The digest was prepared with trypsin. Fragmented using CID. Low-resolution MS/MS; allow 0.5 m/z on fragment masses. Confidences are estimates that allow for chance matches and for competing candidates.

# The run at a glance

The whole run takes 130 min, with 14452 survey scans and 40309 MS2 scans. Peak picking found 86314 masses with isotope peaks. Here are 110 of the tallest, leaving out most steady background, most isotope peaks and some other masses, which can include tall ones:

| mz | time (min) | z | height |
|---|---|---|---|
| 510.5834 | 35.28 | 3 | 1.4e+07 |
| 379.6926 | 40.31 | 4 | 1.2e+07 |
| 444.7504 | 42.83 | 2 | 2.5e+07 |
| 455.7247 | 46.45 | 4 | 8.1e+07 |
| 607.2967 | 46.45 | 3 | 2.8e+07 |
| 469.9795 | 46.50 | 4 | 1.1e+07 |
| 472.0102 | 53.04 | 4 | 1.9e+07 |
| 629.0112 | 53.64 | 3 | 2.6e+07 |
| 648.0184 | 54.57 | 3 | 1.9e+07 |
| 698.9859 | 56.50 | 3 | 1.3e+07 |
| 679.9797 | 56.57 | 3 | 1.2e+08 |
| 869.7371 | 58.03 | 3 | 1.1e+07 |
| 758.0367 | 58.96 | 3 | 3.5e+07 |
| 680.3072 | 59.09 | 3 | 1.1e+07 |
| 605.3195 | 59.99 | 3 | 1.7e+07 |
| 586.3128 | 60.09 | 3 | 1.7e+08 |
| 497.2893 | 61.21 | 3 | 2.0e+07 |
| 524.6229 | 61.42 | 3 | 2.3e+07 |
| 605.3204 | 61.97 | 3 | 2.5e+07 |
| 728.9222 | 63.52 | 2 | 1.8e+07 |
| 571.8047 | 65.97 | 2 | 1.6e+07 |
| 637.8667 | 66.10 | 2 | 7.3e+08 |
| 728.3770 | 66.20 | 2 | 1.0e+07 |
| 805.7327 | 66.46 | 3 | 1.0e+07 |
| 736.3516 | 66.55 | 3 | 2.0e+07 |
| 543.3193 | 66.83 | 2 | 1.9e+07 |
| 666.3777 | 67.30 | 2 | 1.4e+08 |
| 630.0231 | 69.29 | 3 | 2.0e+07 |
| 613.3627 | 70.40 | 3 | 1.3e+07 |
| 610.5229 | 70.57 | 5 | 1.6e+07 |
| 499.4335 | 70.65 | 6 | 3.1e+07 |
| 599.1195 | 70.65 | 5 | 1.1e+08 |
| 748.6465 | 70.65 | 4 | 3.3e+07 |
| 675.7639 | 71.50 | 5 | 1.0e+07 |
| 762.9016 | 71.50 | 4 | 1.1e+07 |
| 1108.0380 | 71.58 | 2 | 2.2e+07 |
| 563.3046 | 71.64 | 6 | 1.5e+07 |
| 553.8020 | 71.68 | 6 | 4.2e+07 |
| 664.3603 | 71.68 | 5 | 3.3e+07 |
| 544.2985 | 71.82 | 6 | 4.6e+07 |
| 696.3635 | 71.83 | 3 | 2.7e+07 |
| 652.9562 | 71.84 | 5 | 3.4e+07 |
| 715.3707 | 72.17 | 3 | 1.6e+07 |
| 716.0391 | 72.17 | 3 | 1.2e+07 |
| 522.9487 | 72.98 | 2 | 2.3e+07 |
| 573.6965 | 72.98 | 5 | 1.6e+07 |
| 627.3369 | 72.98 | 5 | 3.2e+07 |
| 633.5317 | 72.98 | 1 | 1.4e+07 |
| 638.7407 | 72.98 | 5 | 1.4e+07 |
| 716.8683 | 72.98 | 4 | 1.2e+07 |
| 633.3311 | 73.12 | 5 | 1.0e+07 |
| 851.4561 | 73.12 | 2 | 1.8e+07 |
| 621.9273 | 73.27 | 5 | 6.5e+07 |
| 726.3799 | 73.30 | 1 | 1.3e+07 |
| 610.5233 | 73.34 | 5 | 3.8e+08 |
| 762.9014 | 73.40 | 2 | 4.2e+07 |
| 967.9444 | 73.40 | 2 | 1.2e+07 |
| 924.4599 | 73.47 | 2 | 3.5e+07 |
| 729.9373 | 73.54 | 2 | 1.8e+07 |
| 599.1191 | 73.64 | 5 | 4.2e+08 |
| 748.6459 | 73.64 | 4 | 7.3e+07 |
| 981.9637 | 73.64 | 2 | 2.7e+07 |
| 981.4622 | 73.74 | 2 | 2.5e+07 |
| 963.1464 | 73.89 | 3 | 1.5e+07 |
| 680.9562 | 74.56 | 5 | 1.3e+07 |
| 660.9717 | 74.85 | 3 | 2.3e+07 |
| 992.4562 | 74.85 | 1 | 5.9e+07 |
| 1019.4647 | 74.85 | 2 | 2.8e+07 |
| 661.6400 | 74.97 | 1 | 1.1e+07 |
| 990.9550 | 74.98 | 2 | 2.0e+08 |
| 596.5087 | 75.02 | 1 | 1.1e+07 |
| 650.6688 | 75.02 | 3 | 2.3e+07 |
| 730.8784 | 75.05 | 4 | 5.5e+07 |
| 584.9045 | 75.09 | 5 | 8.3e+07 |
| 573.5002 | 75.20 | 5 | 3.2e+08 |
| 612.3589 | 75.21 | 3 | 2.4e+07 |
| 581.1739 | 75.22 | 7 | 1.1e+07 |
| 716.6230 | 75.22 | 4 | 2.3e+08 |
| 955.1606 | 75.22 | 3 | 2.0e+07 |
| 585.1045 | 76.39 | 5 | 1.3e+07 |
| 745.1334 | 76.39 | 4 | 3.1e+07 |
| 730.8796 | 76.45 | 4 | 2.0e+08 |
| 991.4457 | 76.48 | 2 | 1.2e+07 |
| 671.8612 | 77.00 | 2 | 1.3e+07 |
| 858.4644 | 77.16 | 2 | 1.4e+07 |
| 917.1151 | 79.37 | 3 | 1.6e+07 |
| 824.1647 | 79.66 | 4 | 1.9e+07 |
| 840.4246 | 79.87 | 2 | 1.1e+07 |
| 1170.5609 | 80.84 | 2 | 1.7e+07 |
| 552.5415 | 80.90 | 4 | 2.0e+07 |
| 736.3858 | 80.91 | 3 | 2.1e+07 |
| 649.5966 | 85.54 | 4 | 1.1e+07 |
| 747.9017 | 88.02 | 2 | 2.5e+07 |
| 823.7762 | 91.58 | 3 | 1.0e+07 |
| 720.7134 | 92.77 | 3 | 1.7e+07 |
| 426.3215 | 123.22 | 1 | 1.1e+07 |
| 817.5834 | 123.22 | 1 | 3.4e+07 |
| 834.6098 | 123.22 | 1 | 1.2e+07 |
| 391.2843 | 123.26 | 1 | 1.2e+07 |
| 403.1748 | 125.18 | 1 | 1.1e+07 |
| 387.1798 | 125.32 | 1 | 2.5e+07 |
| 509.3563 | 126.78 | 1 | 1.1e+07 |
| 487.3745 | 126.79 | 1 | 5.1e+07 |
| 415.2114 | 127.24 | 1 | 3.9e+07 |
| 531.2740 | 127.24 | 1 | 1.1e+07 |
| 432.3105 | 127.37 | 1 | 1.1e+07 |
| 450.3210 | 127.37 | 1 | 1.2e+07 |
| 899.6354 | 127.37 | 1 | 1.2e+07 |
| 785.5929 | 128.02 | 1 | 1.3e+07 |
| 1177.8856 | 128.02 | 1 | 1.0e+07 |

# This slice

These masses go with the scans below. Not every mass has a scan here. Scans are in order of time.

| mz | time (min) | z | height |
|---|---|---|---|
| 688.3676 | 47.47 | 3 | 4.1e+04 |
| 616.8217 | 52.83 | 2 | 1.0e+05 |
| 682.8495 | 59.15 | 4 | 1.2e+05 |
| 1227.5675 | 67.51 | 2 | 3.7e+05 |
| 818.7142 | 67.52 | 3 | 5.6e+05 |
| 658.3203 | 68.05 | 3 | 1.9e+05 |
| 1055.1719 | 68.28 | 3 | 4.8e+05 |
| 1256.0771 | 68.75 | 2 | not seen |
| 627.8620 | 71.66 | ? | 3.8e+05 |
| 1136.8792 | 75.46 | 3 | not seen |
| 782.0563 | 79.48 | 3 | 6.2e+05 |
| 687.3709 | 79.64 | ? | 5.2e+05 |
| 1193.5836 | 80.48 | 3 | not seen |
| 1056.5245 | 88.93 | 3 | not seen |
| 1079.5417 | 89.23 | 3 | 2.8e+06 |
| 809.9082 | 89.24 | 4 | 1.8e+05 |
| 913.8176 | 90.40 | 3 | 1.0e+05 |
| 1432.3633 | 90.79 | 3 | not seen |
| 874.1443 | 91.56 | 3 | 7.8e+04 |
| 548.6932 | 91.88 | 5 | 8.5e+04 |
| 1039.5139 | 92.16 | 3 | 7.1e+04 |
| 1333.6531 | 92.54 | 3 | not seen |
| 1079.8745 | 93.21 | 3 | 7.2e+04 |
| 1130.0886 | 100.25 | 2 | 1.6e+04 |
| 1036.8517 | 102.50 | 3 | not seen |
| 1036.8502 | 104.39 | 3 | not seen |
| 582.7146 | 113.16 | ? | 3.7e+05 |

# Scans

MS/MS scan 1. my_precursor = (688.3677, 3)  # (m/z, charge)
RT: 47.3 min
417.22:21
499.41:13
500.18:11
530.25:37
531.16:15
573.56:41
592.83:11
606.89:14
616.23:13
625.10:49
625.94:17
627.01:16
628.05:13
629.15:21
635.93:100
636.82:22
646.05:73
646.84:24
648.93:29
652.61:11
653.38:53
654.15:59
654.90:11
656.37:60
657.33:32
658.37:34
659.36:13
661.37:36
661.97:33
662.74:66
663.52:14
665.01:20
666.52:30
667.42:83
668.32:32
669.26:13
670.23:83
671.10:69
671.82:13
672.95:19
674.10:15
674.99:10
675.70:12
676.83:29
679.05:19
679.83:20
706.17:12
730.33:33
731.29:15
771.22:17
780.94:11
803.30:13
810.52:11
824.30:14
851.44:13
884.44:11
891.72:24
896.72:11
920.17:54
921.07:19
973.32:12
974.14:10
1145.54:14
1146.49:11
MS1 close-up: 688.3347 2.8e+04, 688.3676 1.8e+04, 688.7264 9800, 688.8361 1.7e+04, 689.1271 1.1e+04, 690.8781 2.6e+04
Identified fragments: 499.41 (y9++) | 653.38 (b6+) | 656.37 (y6+) | 657.33 (y6+ 13C) | 706.17 (y13++) | 824.30 (b8+) | 884.44 (y16++) | 920.17 (y17++)
Possible identities:
- SHAEDLGNLEGVK(cam)PAVLTR | 30%
- SHAEDLGNLE(cam)GVKPAVLTR | 5%
The doubt is over which residue is modified.

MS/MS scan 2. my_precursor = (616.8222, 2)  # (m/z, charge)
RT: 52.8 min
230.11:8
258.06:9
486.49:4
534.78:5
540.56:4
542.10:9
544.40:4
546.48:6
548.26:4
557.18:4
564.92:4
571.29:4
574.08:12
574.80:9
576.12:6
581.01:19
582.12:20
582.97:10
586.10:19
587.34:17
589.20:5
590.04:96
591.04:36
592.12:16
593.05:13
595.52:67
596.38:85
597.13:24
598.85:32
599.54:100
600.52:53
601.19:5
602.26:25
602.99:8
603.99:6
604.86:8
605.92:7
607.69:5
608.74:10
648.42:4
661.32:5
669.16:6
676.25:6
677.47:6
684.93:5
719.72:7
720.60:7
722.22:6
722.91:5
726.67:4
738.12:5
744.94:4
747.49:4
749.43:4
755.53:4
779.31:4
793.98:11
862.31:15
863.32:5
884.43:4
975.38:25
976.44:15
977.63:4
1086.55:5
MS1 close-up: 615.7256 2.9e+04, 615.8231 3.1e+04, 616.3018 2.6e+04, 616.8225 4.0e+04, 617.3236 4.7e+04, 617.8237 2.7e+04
Identified fragments: 230.11 (a2+) | 258.06 (b2+) | 557.18 (b5+) | 571.29 (y5-H2O+) | 589.20 (y5+) | 608.74 (precursor-NH3++) | 676.25 (y6+) | 747.49 (y7+) | 862.31 (y8+) | 863.32 (y8+ 13C) | 884.43 (b8-H2O+) | 975.38 (y9+) | 976.44 (y9+ 13C) | 1086.55 (b10+)
Possible identities:
- (cam)-SLLDASEEAIK | 35%

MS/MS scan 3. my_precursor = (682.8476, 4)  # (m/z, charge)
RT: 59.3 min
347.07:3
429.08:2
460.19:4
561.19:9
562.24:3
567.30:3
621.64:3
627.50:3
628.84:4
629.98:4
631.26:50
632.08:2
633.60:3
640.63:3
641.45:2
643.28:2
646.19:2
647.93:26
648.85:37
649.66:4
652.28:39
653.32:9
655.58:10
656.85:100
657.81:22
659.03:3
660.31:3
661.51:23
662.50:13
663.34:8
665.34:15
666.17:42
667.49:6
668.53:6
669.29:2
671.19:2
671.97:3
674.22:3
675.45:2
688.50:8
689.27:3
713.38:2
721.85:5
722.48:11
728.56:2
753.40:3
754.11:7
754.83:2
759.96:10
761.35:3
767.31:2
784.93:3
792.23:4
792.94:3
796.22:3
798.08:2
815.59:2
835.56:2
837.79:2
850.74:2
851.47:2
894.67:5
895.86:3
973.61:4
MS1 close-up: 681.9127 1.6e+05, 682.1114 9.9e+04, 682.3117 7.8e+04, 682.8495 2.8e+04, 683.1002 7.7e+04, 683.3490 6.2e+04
Identified fragments: none made
Possible identities: none found

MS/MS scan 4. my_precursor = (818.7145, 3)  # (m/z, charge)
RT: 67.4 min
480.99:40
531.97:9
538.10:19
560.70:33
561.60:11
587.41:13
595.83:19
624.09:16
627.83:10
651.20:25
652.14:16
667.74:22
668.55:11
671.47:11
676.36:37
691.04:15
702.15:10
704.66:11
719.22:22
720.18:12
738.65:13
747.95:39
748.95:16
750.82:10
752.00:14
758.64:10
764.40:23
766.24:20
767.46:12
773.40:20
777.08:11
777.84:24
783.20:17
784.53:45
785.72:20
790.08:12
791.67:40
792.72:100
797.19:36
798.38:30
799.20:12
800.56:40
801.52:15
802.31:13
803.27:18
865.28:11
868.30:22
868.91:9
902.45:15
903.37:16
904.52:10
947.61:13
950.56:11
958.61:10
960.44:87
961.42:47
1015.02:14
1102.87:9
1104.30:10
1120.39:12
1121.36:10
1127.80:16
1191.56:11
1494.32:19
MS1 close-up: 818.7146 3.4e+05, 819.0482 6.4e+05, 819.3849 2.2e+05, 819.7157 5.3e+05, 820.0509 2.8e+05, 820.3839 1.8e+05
Identified fragments: 480.99 (y8++) | 538.10 (y4+) | 560.70 (y9++) | 651.20 (y5+) | 676.36 (y11++) | 719.22 (b6+) | 720.18 (b6+ 13C) | 738.65 (b13-H2O++) | 747.95 (b13++) | 764.40 (y6+) | 868.30 (y15++) | 902.45 (b16++) | 960.44 (y8+) | 961.42 (y8+ 13C) | 1120.39 (y9+) | 1121.36 (y9+ 13C) | 1191.56 (y10+)
Possible identities:
- ILC(cam)TC(cam)ATGPEC(cam)AC(cam)PVLLEYAR | 90%

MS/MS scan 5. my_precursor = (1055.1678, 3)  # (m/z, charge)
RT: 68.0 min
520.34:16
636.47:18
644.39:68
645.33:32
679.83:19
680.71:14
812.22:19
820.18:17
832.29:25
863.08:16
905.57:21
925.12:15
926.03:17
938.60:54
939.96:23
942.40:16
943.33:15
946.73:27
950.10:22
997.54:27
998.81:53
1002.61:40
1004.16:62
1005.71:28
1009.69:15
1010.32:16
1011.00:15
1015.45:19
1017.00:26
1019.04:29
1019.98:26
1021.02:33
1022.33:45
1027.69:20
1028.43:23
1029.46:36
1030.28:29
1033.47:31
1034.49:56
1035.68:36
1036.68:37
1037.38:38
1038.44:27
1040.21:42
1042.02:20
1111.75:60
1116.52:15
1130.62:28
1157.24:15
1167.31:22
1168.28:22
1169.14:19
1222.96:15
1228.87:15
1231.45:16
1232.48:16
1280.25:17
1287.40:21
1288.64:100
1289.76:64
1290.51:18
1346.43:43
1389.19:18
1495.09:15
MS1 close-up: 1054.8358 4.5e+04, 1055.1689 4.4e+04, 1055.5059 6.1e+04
Identified fragments: 644.39 (y11++ or b12++) | 679.83 (y12++) | 942.40 (b9+) | 998.81 (y26+++) | 1004.16 (y17++) | 1005.71 (y8+) | 1111.75 (y19++) | 1116.52 (y9-NH3+) | 1168.28 (y20++) | 1232.48 (y21++) | 1288.64 (b23++) | 1346.43 (b24++) | 1389.19 (y24++) | 1495.09 (b27++)
Possible identities:
- AVTDSINQLITMC(cam)TQQ(deam)APGQKEC(cam)DNALR | 20%
- AVTDSINQLITMC(cam)TQ(deam)QAPGQKEC(cam)DNALR | 15%
- AVTDSIN(deam)QLITMC(cam)TQQAPGQKEC(cam)DNALR | 15%
- AVTDSINQLITMC(cam)TQQAPGQKEC(cam)DNALR selected as M+1 | 10%

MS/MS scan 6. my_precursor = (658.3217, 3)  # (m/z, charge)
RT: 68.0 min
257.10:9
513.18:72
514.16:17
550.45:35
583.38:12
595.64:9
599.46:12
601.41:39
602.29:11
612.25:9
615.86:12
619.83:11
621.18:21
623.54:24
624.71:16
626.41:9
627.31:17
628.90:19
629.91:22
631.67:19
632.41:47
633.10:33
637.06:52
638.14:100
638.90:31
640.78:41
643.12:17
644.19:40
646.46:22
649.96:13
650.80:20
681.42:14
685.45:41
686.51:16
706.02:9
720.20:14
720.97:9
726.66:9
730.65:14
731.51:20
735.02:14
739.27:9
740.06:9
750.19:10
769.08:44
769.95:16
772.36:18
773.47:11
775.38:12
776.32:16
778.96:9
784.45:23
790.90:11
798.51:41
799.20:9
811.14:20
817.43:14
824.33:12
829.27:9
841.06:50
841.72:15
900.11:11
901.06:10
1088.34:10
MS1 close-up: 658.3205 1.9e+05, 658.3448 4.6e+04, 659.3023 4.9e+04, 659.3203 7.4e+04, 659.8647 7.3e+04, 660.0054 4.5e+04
Identified fragments: 513.18 (y4+) | 514.16 (y4+ 13C) | 601.41 (b10++) | 612.25 (y5+) | 681.42 (b11++) | 731.51 (y12++) | 772.36 (y6+) | 773.47 (y6+ 13C) | 900.11 (b15++) | 1088.34 (b9+)
Possible identities:
- (cam)-IILDC(cam)GEDDLC(cam)VPQLR | 15%
- IILD(cam)C(cam)GEDDLC(cam)VPQLR | 10%
The doubt is over which residue is modified.

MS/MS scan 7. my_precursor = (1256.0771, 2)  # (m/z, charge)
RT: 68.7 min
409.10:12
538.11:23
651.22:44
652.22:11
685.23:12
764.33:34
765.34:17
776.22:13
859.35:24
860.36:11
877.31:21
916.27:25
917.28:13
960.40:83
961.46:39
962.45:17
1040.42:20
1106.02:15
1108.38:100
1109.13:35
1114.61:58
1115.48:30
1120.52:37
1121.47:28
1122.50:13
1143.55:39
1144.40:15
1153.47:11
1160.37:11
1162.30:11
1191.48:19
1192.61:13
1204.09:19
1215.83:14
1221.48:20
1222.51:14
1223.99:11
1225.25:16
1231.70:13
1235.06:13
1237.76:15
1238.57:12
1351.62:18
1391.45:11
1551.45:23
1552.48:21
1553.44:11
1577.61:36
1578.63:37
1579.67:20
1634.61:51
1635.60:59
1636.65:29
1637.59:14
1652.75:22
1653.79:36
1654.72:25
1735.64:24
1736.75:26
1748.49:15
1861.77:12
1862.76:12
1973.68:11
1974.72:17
Compared with scan 4, the neutral mass is about 57.02 Da heavier. The peaks in common include scan 4's y4+, y5+, y6+, y8+, y9+ and y10+. Shifted by that mass: scan 4's b6+ to 776.22.
Identified fragments: 409.10 (y3+) | 538.11 (y4+) | 651.22 (y5+) | 652.22 (y5+ 13C) | 764.33 (y6+) | 765.34 (y6+ 13C) | 776.22 (b6+) | 859.35 (b7-H2O+ or y15-H2O++) | 877.31 (b7+) | 916.27 (b8-H2O+) | 917.28 (b8-H2O+ 13C) | 960.40 (y8+) | 961.46 (y8+ 13C) | 1114.61 (y19++) | 1120.52 (y9+) | 1121.47 (y9+ 13C) | 1160.37 (b10+) | 1191.48 (y10+) | 1192.61 (y10+ 13C) | 1351.62 (y11+) | 1391.45 (b12+) | 1551.45 (b13+) | 1552.48 (b13+ 13C) | 1577.61 (y13+) | 1578.63 (y13+ 13C) | 1634.61 (y14+) | 1635.60 (y14+ 13C) | 1735.64 (y15+) | 1736.75 (y15+ 13C) | 1973.68 (b17+)
Possible identities:
- (cam)-ILC(cam)TC(cam)ATGPEC(cam)AC(cam)PVLLEYAR | 55%

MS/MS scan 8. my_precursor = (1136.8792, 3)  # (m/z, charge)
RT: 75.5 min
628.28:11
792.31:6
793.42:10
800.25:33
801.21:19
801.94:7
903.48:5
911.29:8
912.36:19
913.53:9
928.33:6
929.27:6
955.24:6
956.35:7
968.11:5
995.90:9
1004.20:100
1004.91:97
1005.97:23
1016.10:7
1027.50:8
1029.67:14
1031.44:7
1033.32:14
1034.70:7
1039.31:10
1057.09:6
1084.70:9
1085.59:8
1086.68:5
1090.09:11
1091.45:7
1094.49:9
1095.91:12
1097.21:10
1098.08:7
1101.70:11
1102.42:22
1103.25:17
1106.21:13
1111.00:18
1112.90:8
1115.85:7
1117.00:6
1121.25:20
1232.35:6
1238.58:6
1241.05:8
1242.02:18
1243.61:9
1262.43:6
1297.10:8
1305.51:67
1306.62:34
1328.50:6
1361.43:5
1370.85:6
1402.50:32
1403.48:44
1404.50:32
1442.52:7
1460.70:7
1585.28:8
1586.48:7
Identified fragments: 628.28 (y6-H2O+) | 793.42 (y15++) | 800.25 (y8+) | 801.21 (y8+ 13C) | 903.48 (b16-H2O++) | 911.29 (y9-NH3+) | 912.36 (b8+ or b16++) | 928.33 (y9+) | 1004.20 (y19++) | 1084.70 (b19++) | 1241.05 (b22++) | 1305.51 (b23++) | 1328.50 (y13+) | 1402.50 (b12+)
Possible identities:
- LGEHAC(cam)PFTFEIPPNLPC(cam)SVTLQPGPEDTGK | 90%

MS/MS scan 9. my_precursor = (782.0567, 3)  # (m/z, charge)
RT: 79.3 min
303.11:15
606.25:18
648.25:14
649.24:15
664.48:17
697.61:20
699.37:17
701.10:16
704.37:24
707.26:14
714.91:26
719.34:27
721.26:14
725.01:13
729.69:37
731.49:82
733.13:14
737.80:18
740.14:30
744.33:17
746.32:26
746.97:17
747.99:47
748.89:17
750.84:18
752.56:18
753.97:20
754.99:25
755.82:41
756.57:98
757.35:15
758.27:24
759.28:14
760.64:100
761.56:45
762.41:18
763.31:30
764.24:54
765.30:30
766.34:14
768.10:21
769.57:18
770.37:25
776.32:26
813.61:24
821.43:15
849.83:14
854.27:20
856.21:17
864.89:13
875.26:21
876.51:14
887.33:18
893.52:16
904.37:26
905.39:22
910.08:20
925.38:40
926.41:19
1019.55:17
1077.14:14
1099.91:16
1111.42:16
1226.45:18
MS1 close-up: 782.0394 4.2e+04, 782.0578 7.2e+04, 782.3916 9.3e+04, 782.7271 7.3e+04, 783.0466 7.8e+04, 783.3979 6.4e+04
Identified fragments: 303.11 (y2+) | 606.25 (y5+) | 664.48 (b11++) | 707.26 (b6-H2O+) | 719.34 (y6+) | 721.26 (b12++) | 758.27 (y7-H2O+) | 759.28 (y7-H2O+ 13C) | 813.61 (b14++) | 854.27 (b7+) | 904.37 (y8+) | 925.38 (b8+) | 926.41 (b8+ 13C) | 1111.42 (b9+) | 1226.45 (b10+)
Possible identities:
- (pyro)-QRTELNEAWDTLQGLTSDRK | 99%

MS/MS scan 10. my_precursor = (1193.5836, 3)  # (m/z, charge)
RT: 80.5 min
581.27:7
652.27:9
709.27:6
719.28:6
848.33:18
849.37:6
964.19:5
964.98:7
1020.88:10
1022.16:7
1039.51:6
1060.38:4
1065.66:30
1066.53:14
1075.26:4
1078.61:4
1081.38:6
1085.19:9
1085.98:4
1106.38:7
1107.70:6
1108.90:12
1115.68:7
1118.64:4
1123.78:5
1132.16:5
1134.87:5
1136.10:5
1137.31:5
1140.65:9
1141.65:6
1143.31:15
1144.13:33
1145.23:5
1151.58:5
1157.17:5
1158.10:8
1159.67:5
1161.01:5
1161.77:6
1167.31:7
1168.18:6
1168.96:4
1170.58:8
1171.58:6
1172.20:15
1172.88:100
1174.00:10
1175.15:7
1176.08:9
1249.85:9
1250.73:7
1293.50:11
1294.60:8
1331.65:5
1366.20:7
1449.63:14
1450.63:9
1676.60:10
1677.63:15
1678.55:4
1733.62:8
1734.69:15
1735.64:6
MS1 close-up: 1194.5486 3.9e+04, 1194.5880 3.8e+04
Identified fragments: 719.28 (y6+) | 848.33 (y7+) | 849.37 (y7+ 13C) | 1022.16 (y19++) | 1039.51 (b21++) | 1060.38 (y9+) | 1065.66 (y20++) | 1081.38 (b11+) | 1143.31 (y22++) | 1249.85 (y24++) | 1293.50 (b13+) | 1294.60 (b13+ 13C) | 1366.20 (b28++) | 1449.63 (b15+) | 1450.63 (b15+ 13C)
Possible identities:
- GFTEAAAQAAYLVGVSDPNSQAGQQGLVEPTQFAR | 90%

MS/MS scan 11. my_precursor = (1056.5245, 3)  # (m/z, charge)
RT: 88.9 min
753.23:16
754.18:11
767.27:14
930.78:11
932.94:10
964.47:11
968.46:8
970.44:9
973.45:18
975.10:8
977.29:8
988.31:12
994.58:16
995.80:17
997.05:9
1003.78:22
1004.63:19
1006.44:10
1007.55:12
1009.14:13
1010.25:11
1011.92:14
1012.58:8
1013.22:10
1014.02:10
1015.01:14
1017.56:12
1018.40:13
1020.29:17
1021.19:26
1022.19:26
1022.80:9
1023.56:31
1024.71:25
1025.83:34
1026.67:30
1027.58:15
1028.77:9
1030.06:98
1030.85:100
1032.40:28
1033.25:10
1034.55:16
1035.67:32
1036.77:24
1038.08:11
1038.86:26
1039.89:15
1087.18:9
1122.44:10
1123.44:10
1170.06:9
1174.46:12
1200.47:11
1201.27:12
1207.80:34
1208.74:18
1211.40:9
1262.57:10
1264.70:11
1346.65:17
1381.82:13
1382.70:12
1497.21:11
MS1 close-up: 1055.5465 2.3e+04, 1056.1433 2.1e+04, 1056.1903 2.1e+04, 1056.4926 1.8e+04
Identified fragments: 753.23 (b7+) | 767.27 (y6+) | 973.45 (b18++) | 994.58 (y8+) | 995.80 (y17++) | 1087.18 (b20++) | 1122.44 (y9+) | 1207.80 (y21++) | 1264.70 (b23++) | 1381.82 (b25++)
Possible identities:
- THTQDAVPLTLGQEFSGYVQQVQYAMVR selected as M+1 | 50%
- RFC(cam)FDIEAADRPGVPLTVQAFSEEERK | 15%

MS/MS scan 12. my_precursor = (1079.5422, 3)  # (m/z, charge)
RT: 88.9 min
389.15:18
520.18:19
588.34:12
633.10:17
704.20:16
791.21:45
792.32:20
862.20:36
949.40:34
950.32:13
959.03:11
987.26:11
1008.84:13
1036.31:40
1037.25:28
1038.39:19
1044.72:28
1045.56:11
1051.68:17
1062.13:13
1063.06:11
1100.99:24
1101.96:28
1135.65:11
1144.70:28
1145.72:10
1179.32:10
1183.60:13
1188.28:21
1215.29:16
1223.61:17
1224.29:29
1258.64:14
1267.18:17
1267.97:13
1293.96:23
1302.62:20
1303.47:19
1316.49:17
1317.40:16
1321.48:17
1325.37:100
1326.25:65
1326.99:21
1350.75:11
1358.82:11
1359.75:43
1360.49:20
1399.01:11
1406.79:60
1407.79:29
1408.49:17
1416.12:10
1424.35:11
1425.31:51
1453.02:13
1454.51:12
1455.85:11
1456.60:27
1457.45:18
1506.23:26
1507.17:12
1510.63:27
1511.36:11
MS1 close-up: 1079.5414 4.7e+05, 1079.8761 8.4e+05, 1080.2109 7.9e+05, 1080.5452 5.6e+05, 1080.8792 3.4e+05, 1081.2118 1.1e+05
Identified fragments: 389.15 (y4+) | 520.18 (y5+) | 588.34 (b5+) | 633.10 (y6+) | 704.20 (y7+) | 791.21 (y8+) | 792.32 (y8+ 13C) | 862.20 (y9+) | 949.40 (y10+) | 950.32 (y10+ 13C) | 987.26 (b16++) | 1036.31 (y11+) | 1037.25 (y11+ 13C) | 1044.72 (b17++) | 1100.99 (b18++) | 1135.65 (b19-H2O++) | 1144.70 (b19++) | 1183.60 (y22++) | 1188.28 (b20++) | 1223.61 (b21++) | 1267.18 (b22++) | 1302.62 (b23++) | 1321.48 (y14+) | 1325.37 (y24++) | 1406.79 (y25++) | 1453.02 (b26++)
Possible identities:
- LLVVYPWTQRYFDSFGDLSSASAIMGNAK | 99%

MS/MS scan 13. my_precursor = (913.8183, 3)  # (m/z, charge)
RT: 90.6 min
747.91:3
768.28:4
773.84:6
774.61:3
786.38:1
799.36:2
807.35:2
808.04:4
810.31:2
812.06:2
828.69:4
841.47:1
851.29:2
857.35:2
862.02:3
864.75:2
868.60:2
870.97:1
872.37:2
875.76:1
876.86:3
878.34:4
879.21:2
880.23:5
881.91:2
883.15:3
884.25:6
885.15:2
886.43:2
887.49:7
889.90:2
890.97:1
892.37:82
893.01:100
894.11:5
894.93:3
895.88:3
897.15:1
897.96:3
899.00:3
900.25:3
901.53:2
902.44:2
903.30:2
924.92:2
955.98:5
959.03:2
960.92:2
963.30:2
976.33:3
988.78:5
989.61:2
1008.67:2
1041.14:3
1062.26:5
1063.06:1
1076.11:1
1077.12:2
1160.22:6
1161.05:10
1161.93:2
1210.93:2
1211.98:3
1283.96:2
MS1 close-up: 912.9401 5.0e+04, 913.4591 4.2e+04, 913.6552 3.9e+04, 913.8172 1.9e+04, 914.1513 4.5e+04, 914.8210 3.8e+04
Identified fragments: none made
Possible identities: no reliable match

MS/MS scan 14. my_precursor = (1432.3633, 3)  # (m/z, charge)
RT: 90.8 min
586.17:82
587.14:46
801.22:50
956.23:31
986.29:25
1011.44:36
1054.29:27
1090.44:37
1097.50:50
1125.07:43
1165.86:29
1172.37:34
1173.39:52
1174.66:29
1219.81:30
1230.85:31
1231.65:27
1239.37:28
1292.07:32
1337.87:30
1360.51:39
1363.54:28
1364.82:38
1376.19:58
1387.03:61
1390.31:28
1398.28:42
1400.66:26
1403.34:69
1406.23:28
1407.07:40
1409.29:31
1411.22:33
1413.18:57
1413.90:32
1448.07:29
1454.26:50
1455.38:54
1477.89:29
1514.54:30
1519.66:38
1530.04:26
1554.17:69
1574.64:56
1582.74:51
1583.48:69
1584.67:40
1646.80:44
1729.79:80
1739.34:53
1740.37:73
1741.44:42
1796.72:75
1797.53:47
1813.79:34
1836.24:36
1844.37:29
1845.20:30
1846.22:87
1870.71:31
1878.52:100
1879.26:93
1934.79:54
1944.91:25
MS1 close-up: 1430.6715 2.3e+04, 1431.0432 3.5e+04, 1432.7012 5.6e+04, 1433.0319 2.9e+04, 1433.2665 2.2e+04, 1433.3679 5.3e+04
Identified fragments: none made
Possible identities: unassigned

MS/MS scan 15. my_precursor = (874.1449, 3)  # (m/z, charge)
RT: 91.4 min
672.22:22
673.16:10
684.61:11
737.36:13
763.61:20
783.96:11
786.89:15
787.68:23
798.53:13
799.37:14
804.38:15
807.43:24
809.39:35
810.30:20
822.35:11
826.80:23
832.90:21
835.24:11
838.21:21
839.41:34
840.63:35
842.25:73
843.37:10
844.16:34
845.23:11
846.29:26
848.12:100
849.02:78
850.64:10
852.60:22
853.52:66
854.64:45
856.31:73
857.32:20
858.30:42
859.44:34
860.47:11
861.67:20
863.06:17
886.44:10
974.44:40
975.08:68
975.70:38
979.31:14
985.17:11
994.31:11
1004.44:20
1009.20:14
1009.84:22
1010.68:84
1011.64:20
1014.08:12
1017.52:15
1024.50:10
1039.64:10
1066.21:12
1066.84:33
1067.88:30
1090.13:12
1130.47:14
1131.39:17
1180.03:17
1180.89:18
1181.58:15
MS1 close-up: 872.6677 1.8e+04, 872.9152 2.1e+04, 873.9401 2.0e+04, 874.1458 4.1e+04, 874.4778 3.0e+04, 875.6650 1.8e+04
Identified fragments: 858.30 (b8+) | 974.44 (y17++) | 1066.84 (y19++)
Possible identities:
- LFVQLAGEDAEISAFELQTILRR selected as M+1 | 60%

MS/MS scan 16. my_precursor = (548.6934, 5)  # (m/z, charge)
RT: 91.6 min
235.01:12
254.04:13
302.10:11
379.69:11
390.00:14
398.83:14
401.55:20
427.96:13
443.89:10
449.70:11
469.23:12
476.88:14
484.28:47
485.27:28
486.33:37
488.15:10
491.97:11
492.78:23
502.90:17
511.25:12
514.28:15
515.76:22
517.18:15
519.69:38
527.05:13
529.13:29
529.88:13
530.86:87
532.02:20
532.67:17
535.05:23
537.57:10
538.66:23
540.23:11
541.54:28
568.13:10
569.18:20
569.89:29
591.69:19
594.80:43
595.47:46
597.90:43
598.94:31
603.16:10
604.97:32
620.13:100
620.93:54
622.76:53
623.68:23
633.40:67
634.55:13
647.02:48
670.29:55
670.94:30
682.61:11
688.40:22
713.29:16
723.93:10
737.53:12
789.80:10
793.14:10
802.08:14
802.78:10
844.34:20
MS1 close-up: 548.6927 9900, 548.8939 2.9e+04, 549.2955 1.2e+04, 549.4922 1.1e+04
Identified fragments: 235.01 (a2+) | 484.28 (y8++) | 486.33 (y3-H2O+) | 514.28 (b5-H2O+) | 597.90 (y11++) | 603.16 (b6+) | 633.40 (y12++) | 647.02 (y18+++) | 688.40 (b13++) | 713.29 (b7-H2O+ or y20+++) | 802.08 (b16++)
Possible identities:
- DFTPAAQAAFQKVVAGVAAALAHKYH(cam) | 35%
- DFTPAAQAAFQKVVAGVAAALAH(cam)KYH | 30%
- DFTPAAQAAFQKVVAGVAAALAHK(cam)YH | 10%
The doubt is over which residue is modified.

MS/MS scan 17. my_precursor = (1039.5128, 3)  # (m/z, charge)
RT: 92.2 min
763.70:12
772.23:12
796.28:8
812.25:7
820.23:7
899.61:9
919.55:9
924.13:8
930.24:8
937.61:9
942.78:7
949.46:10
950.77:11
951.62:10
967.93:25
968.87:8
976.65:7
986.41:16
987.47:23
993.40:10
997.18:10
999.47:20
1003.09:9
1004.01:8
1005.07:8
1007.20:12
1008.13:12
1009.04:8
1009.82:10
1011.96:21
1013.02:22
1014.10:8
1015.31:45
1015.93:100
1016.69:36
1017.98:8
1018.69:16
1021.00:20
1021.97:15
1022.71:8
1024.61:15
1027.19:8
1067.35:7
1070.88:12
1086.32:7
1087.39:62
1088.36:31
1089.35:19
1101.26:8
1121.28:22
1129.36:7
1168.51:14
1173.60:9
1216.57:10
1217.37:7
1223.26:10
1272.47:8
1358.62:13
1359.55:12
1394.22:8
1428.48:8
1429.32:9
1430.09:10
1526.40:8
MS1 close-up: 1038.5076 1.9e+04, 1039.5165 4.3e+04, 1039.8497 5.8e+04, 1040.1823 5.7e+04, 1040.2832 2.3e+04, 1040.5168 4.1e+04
Identified fragments: 763.70 (b14++) | 772.23 (b7+ or y8+) | 796.28 (y15++) | 820.23 (b15++) | 950.77 (b17++) | 986.41 (y10+) | 999.47 (b18-H2O++) | 1015.93 (y19++) | 1087.39 (b10+) | 1088.36 (b10+ 13C) | 1216.57 (y12+) | 1217.37 (y12+ 13C) | 1429.32 (b27++) | 1526.40 (b14+)
Possible identities:
- (cam)-KEAVGDDESVPENVLNFDDLTADALAALK | 25%

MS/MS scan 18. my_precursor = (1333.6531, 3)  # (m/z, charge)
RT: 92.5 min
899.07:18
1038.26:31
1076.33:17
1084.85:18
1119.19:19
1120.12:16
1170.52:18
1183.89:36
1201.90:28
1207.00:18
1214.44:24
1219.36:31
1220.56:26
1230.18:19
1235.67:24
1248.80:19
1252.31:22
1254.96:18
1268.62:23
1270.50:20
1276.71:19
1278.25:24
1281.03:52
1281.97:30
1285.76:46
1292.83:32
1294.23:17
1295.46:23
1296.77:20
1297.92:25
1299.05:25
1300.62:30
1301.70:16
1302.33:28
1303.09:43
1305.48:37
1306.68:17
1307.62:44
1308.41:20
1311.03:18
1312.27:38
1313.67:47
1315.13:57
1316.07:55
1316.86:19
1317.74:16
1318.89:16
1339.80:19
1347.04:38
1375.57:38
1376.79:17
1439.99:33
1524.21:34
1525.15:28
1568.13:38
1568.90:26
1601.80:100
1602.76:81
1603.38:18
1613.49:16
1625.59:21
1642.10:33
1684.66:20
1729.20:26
Identified fragments: 899.07 (y16++) | 1183.89 (y21++) | 1219.36 (y22++) | 1235.67 (b25-H2O++) | 1339.80 (y24++) | 1375.57 (y25++) | 1524.21 (y28++) | 1568.13 (y29++)
Possible identities:
- AAEEAASSFSGLQAQLAQAEQLAQSLQETAHQEQDALK selected as M+1 | 50%

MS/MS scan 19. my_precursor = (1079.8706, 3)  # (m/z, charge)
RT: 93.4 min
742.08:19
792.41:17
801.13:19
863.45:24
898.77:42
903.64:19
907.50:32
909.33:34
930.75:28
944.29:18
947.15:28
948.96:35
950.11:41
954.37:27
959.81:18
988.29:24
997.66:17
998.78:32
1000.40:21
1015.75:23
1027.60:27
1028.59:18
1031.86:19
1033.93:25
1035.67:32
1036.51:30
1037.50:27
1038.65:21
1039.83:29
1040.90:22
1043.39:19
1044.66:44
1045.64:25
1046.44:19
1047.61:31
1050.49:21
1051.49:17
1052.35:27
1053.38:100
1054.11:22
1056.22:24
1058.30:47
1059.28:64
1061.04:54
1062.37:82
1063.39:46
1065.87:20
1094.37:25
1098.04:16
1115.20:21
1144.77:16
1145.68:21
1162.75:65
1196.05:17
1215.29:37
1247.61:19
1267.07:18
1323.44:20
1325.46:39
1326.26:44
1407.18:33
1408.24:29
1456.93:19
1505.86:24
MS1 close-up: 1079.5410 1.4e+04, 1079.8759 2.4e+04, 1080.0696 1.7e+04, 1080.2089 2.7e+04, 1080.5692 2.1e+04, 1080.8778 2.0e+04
Compared with scan 12, this peptide measures about 0.99 Da heavier. The peaks in common include scan 12's b17++, b19++, b22++, y24++ and y25++.
Identified fragments: 792.41 (y8+) | 863.45 (y9+) | 1035.67 (b17-H2O++) | 1044.66 (b17++) | 1144.77 (b19++) | 1247.61 (y13-H2O+) | 1267.07 (b22++) | 1325.46 (y24++) | 1407.18 (y25++) | 1456.93 (y26++)
Possible identities:
- LLVVYPWTQRYFDSFGDLSSASAIMGN(deam)AK | 65%

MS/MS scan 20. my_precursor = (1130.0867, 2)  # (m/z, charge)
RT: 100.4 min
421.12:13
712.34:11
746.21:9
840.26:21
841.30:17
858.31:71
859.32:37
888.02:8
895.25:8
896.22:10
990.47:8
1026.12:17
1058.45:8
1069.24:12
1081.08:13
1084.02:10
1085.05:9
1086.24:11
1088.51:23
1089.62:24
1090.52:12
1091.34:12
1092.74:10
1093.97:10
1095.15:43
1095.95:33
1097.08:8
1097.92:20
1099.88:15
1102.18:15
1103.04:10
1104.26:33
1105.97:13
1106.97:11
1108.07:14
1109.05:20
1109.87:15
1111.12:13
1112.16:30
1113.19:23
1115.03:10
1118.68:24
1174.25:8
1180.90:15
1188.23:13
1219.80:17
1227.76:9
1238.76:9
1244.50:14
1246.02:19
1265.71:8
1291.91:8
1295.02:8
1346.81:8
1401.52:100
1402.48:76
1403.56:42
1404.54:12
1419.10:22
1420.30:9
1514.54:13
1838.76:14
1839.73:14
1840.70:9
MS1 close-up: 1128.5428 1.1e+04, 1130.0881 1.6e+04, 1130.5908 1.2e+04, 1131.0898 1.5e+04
Identified fragments: 421.12 (y4+) | 840.26 (b8-H2O+) | 858.31 (b8+) | 859.32 (b8+ 13C) | 895.25 (y10+) | 1265.71 (b11+) | 1346.81 (b12-H2O+) | 1401.52 (y14+) | 1402.48 (y14+ 13C) | 1514.54 (y15+) | 1838.76 (b18+) | 1839.73 (b18+ 13C)
Possible identities:
- GIFVQSLIPFYVTSSGAAPASF | 25%

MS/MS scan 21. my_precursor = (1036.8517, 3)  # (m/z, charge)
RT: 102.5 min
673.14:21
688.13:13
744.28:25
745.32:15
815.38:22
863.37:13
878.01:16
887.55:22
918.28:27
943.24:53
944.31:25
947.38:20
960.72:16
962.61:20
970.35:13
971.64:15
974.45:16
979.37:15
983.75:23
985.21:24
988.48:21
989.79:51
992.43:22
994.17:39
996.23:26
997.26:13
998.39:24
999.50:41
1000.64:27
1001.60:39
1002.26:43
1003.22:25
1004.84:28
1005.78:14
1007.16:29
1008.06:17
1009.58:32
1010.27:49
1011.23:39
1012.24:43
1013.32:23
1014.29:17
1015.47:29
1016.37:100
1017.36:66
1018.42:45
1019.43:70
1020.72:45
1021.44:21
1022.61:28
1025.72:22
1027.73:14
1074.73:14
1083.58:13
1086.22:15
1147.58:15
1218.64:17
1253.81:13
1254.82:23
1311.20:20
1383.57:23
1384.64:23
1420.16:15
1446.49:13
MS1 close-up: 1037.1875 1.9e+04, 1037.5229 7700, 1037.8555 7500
Identified fragments: 744.28 (y8+) | 815.38 (y9+) | 863.37 (y18++) | 943.24 (y11+) | 944.31 (y11+ 13C) | 970.35 (b17++) | 1012.24 (y21++) | 1083.58 (b19++) | 1147.58 (b21++) | 1218.64 (b23++) | 1383.57 (b12+) | 1384.64 (b12+ 13C) | 1446.49 (b28++)
Possible identities:
- (cam)-GTEWVDPEDPTVIAENELLGAAAAIEAAAK | 40%

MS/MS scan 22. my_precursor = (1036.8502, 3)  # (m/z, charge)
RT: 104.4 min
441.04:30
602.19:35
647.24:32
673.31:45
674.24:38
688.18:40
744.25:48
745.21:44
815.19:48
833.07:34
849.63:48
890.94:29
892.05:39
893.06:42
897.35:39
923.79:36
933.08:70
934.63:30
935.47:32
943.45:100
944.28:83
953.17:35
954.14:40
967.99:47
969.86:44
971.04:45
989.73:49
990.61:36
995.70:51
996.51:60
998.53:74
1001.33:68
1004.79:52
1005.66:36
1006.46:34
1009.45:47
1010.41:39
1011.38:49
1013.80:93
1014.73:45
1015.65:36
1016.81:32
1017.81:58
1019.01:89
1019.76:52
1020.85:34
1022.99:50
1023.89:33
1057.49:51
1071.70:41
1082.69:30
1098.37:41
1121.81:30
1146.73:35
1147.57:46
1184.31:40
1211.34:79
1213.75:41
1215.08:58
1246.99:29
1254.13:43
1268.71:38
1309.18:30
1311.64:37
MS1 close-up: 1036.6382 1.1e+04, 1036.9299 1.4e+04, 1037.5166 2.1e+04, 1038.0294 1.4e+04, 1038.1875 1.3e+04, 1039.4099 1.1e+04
Identified fragments: none made
Possible identities: not identified

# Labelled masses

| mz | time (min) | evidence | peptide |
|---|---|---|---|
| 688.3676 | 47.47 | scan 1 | SHAEDLGNLEGVK(cam)PAVLTR (only a guess) |
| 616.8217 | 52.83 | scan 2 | (cam)-SLLDASEEAIK (only a guess) |
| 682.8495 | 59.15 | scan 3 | no label |
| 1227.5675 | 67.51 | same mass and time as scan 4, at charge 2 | ILC(cam)TC(cam)ATGPEC(cam)AC(cam)PVLLEYAR |
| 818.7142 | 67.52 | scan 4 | ILC(cam)TC(cam)ATGPEC(cam)AC(cam)PVLLEYAR |
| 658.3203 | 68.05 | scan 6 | (cam)-IILDC(cam)GEDDLC(cam)VPQLR (only a guess) |
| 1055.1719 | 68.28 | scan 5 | AVTDSINQLITMC(cam)TQQ(deam)APGQKEC(cam)DNALR (only a guess) |
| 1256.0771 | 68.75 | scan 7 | (cam)-ILC(cam)TC(cam)ATGPEC(cam)AC(cam)PVLLEYAR (uncertain) |
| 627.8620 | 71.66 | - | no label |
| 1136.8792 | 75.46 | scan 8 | LGEHAC(cam)PFTFEIPPNLPC(cam)SVTLQPGPEDTGK |
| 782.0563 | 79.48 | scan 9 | (pyro)-QRTELNEAWDTLQGLTSDRK |
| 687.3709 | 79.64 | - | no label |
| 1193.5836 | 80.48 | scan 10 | GFTEAAAQAAYLVGVSDPNSQAGQQGLVEPTQFAR |
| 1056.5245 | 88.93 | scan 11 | THTQDAVPLTLGQEFSGYVQQVQYAMVR selected as M+1 (uncertain) |
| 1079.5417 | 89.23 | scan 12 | LLVVYPWTQRYFDSFGDLSSASAIMGNAK |
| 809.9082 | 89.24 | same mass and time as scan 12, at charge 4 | LLVVYPWTQRYFDSFGDLSSASAIMGNAK |
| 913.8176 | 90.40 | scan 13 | no label |
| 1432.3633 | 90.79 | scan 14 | no label |
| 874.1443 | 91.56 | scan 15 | LFVQLAGEDAEISAFELQTILRR selected as M+1 (uncertain) |
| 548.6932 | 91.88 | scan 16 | DFTPAAQAAFQKVVAGVAAALAHKYH(cam) (only a guess) |
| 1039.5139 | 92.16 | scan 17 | (cam)-KEAVGDDESVPENVLNFDDLTADALAALK (only a guess) |
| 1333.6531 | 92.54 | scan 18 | AAEEAASSFSGLQAQLAQAEQLAQSLQETAHQEQDALK selected as M+1 (only a guess) |
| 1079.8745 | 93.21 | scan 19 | LLVVYPWTQRYFDSFGDLSSASAIMGN(deam)AK (uncertain) |
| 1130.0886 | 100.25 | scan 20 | GIFVQSLIPFYVTSSGAAPASF (only a guess) |
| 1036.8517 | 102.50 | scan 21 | (cam)-GTEWVDPEDPTVIAENELLGAAAAIEAAAK (only a guess) |
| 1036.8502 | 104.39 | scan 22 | no label |
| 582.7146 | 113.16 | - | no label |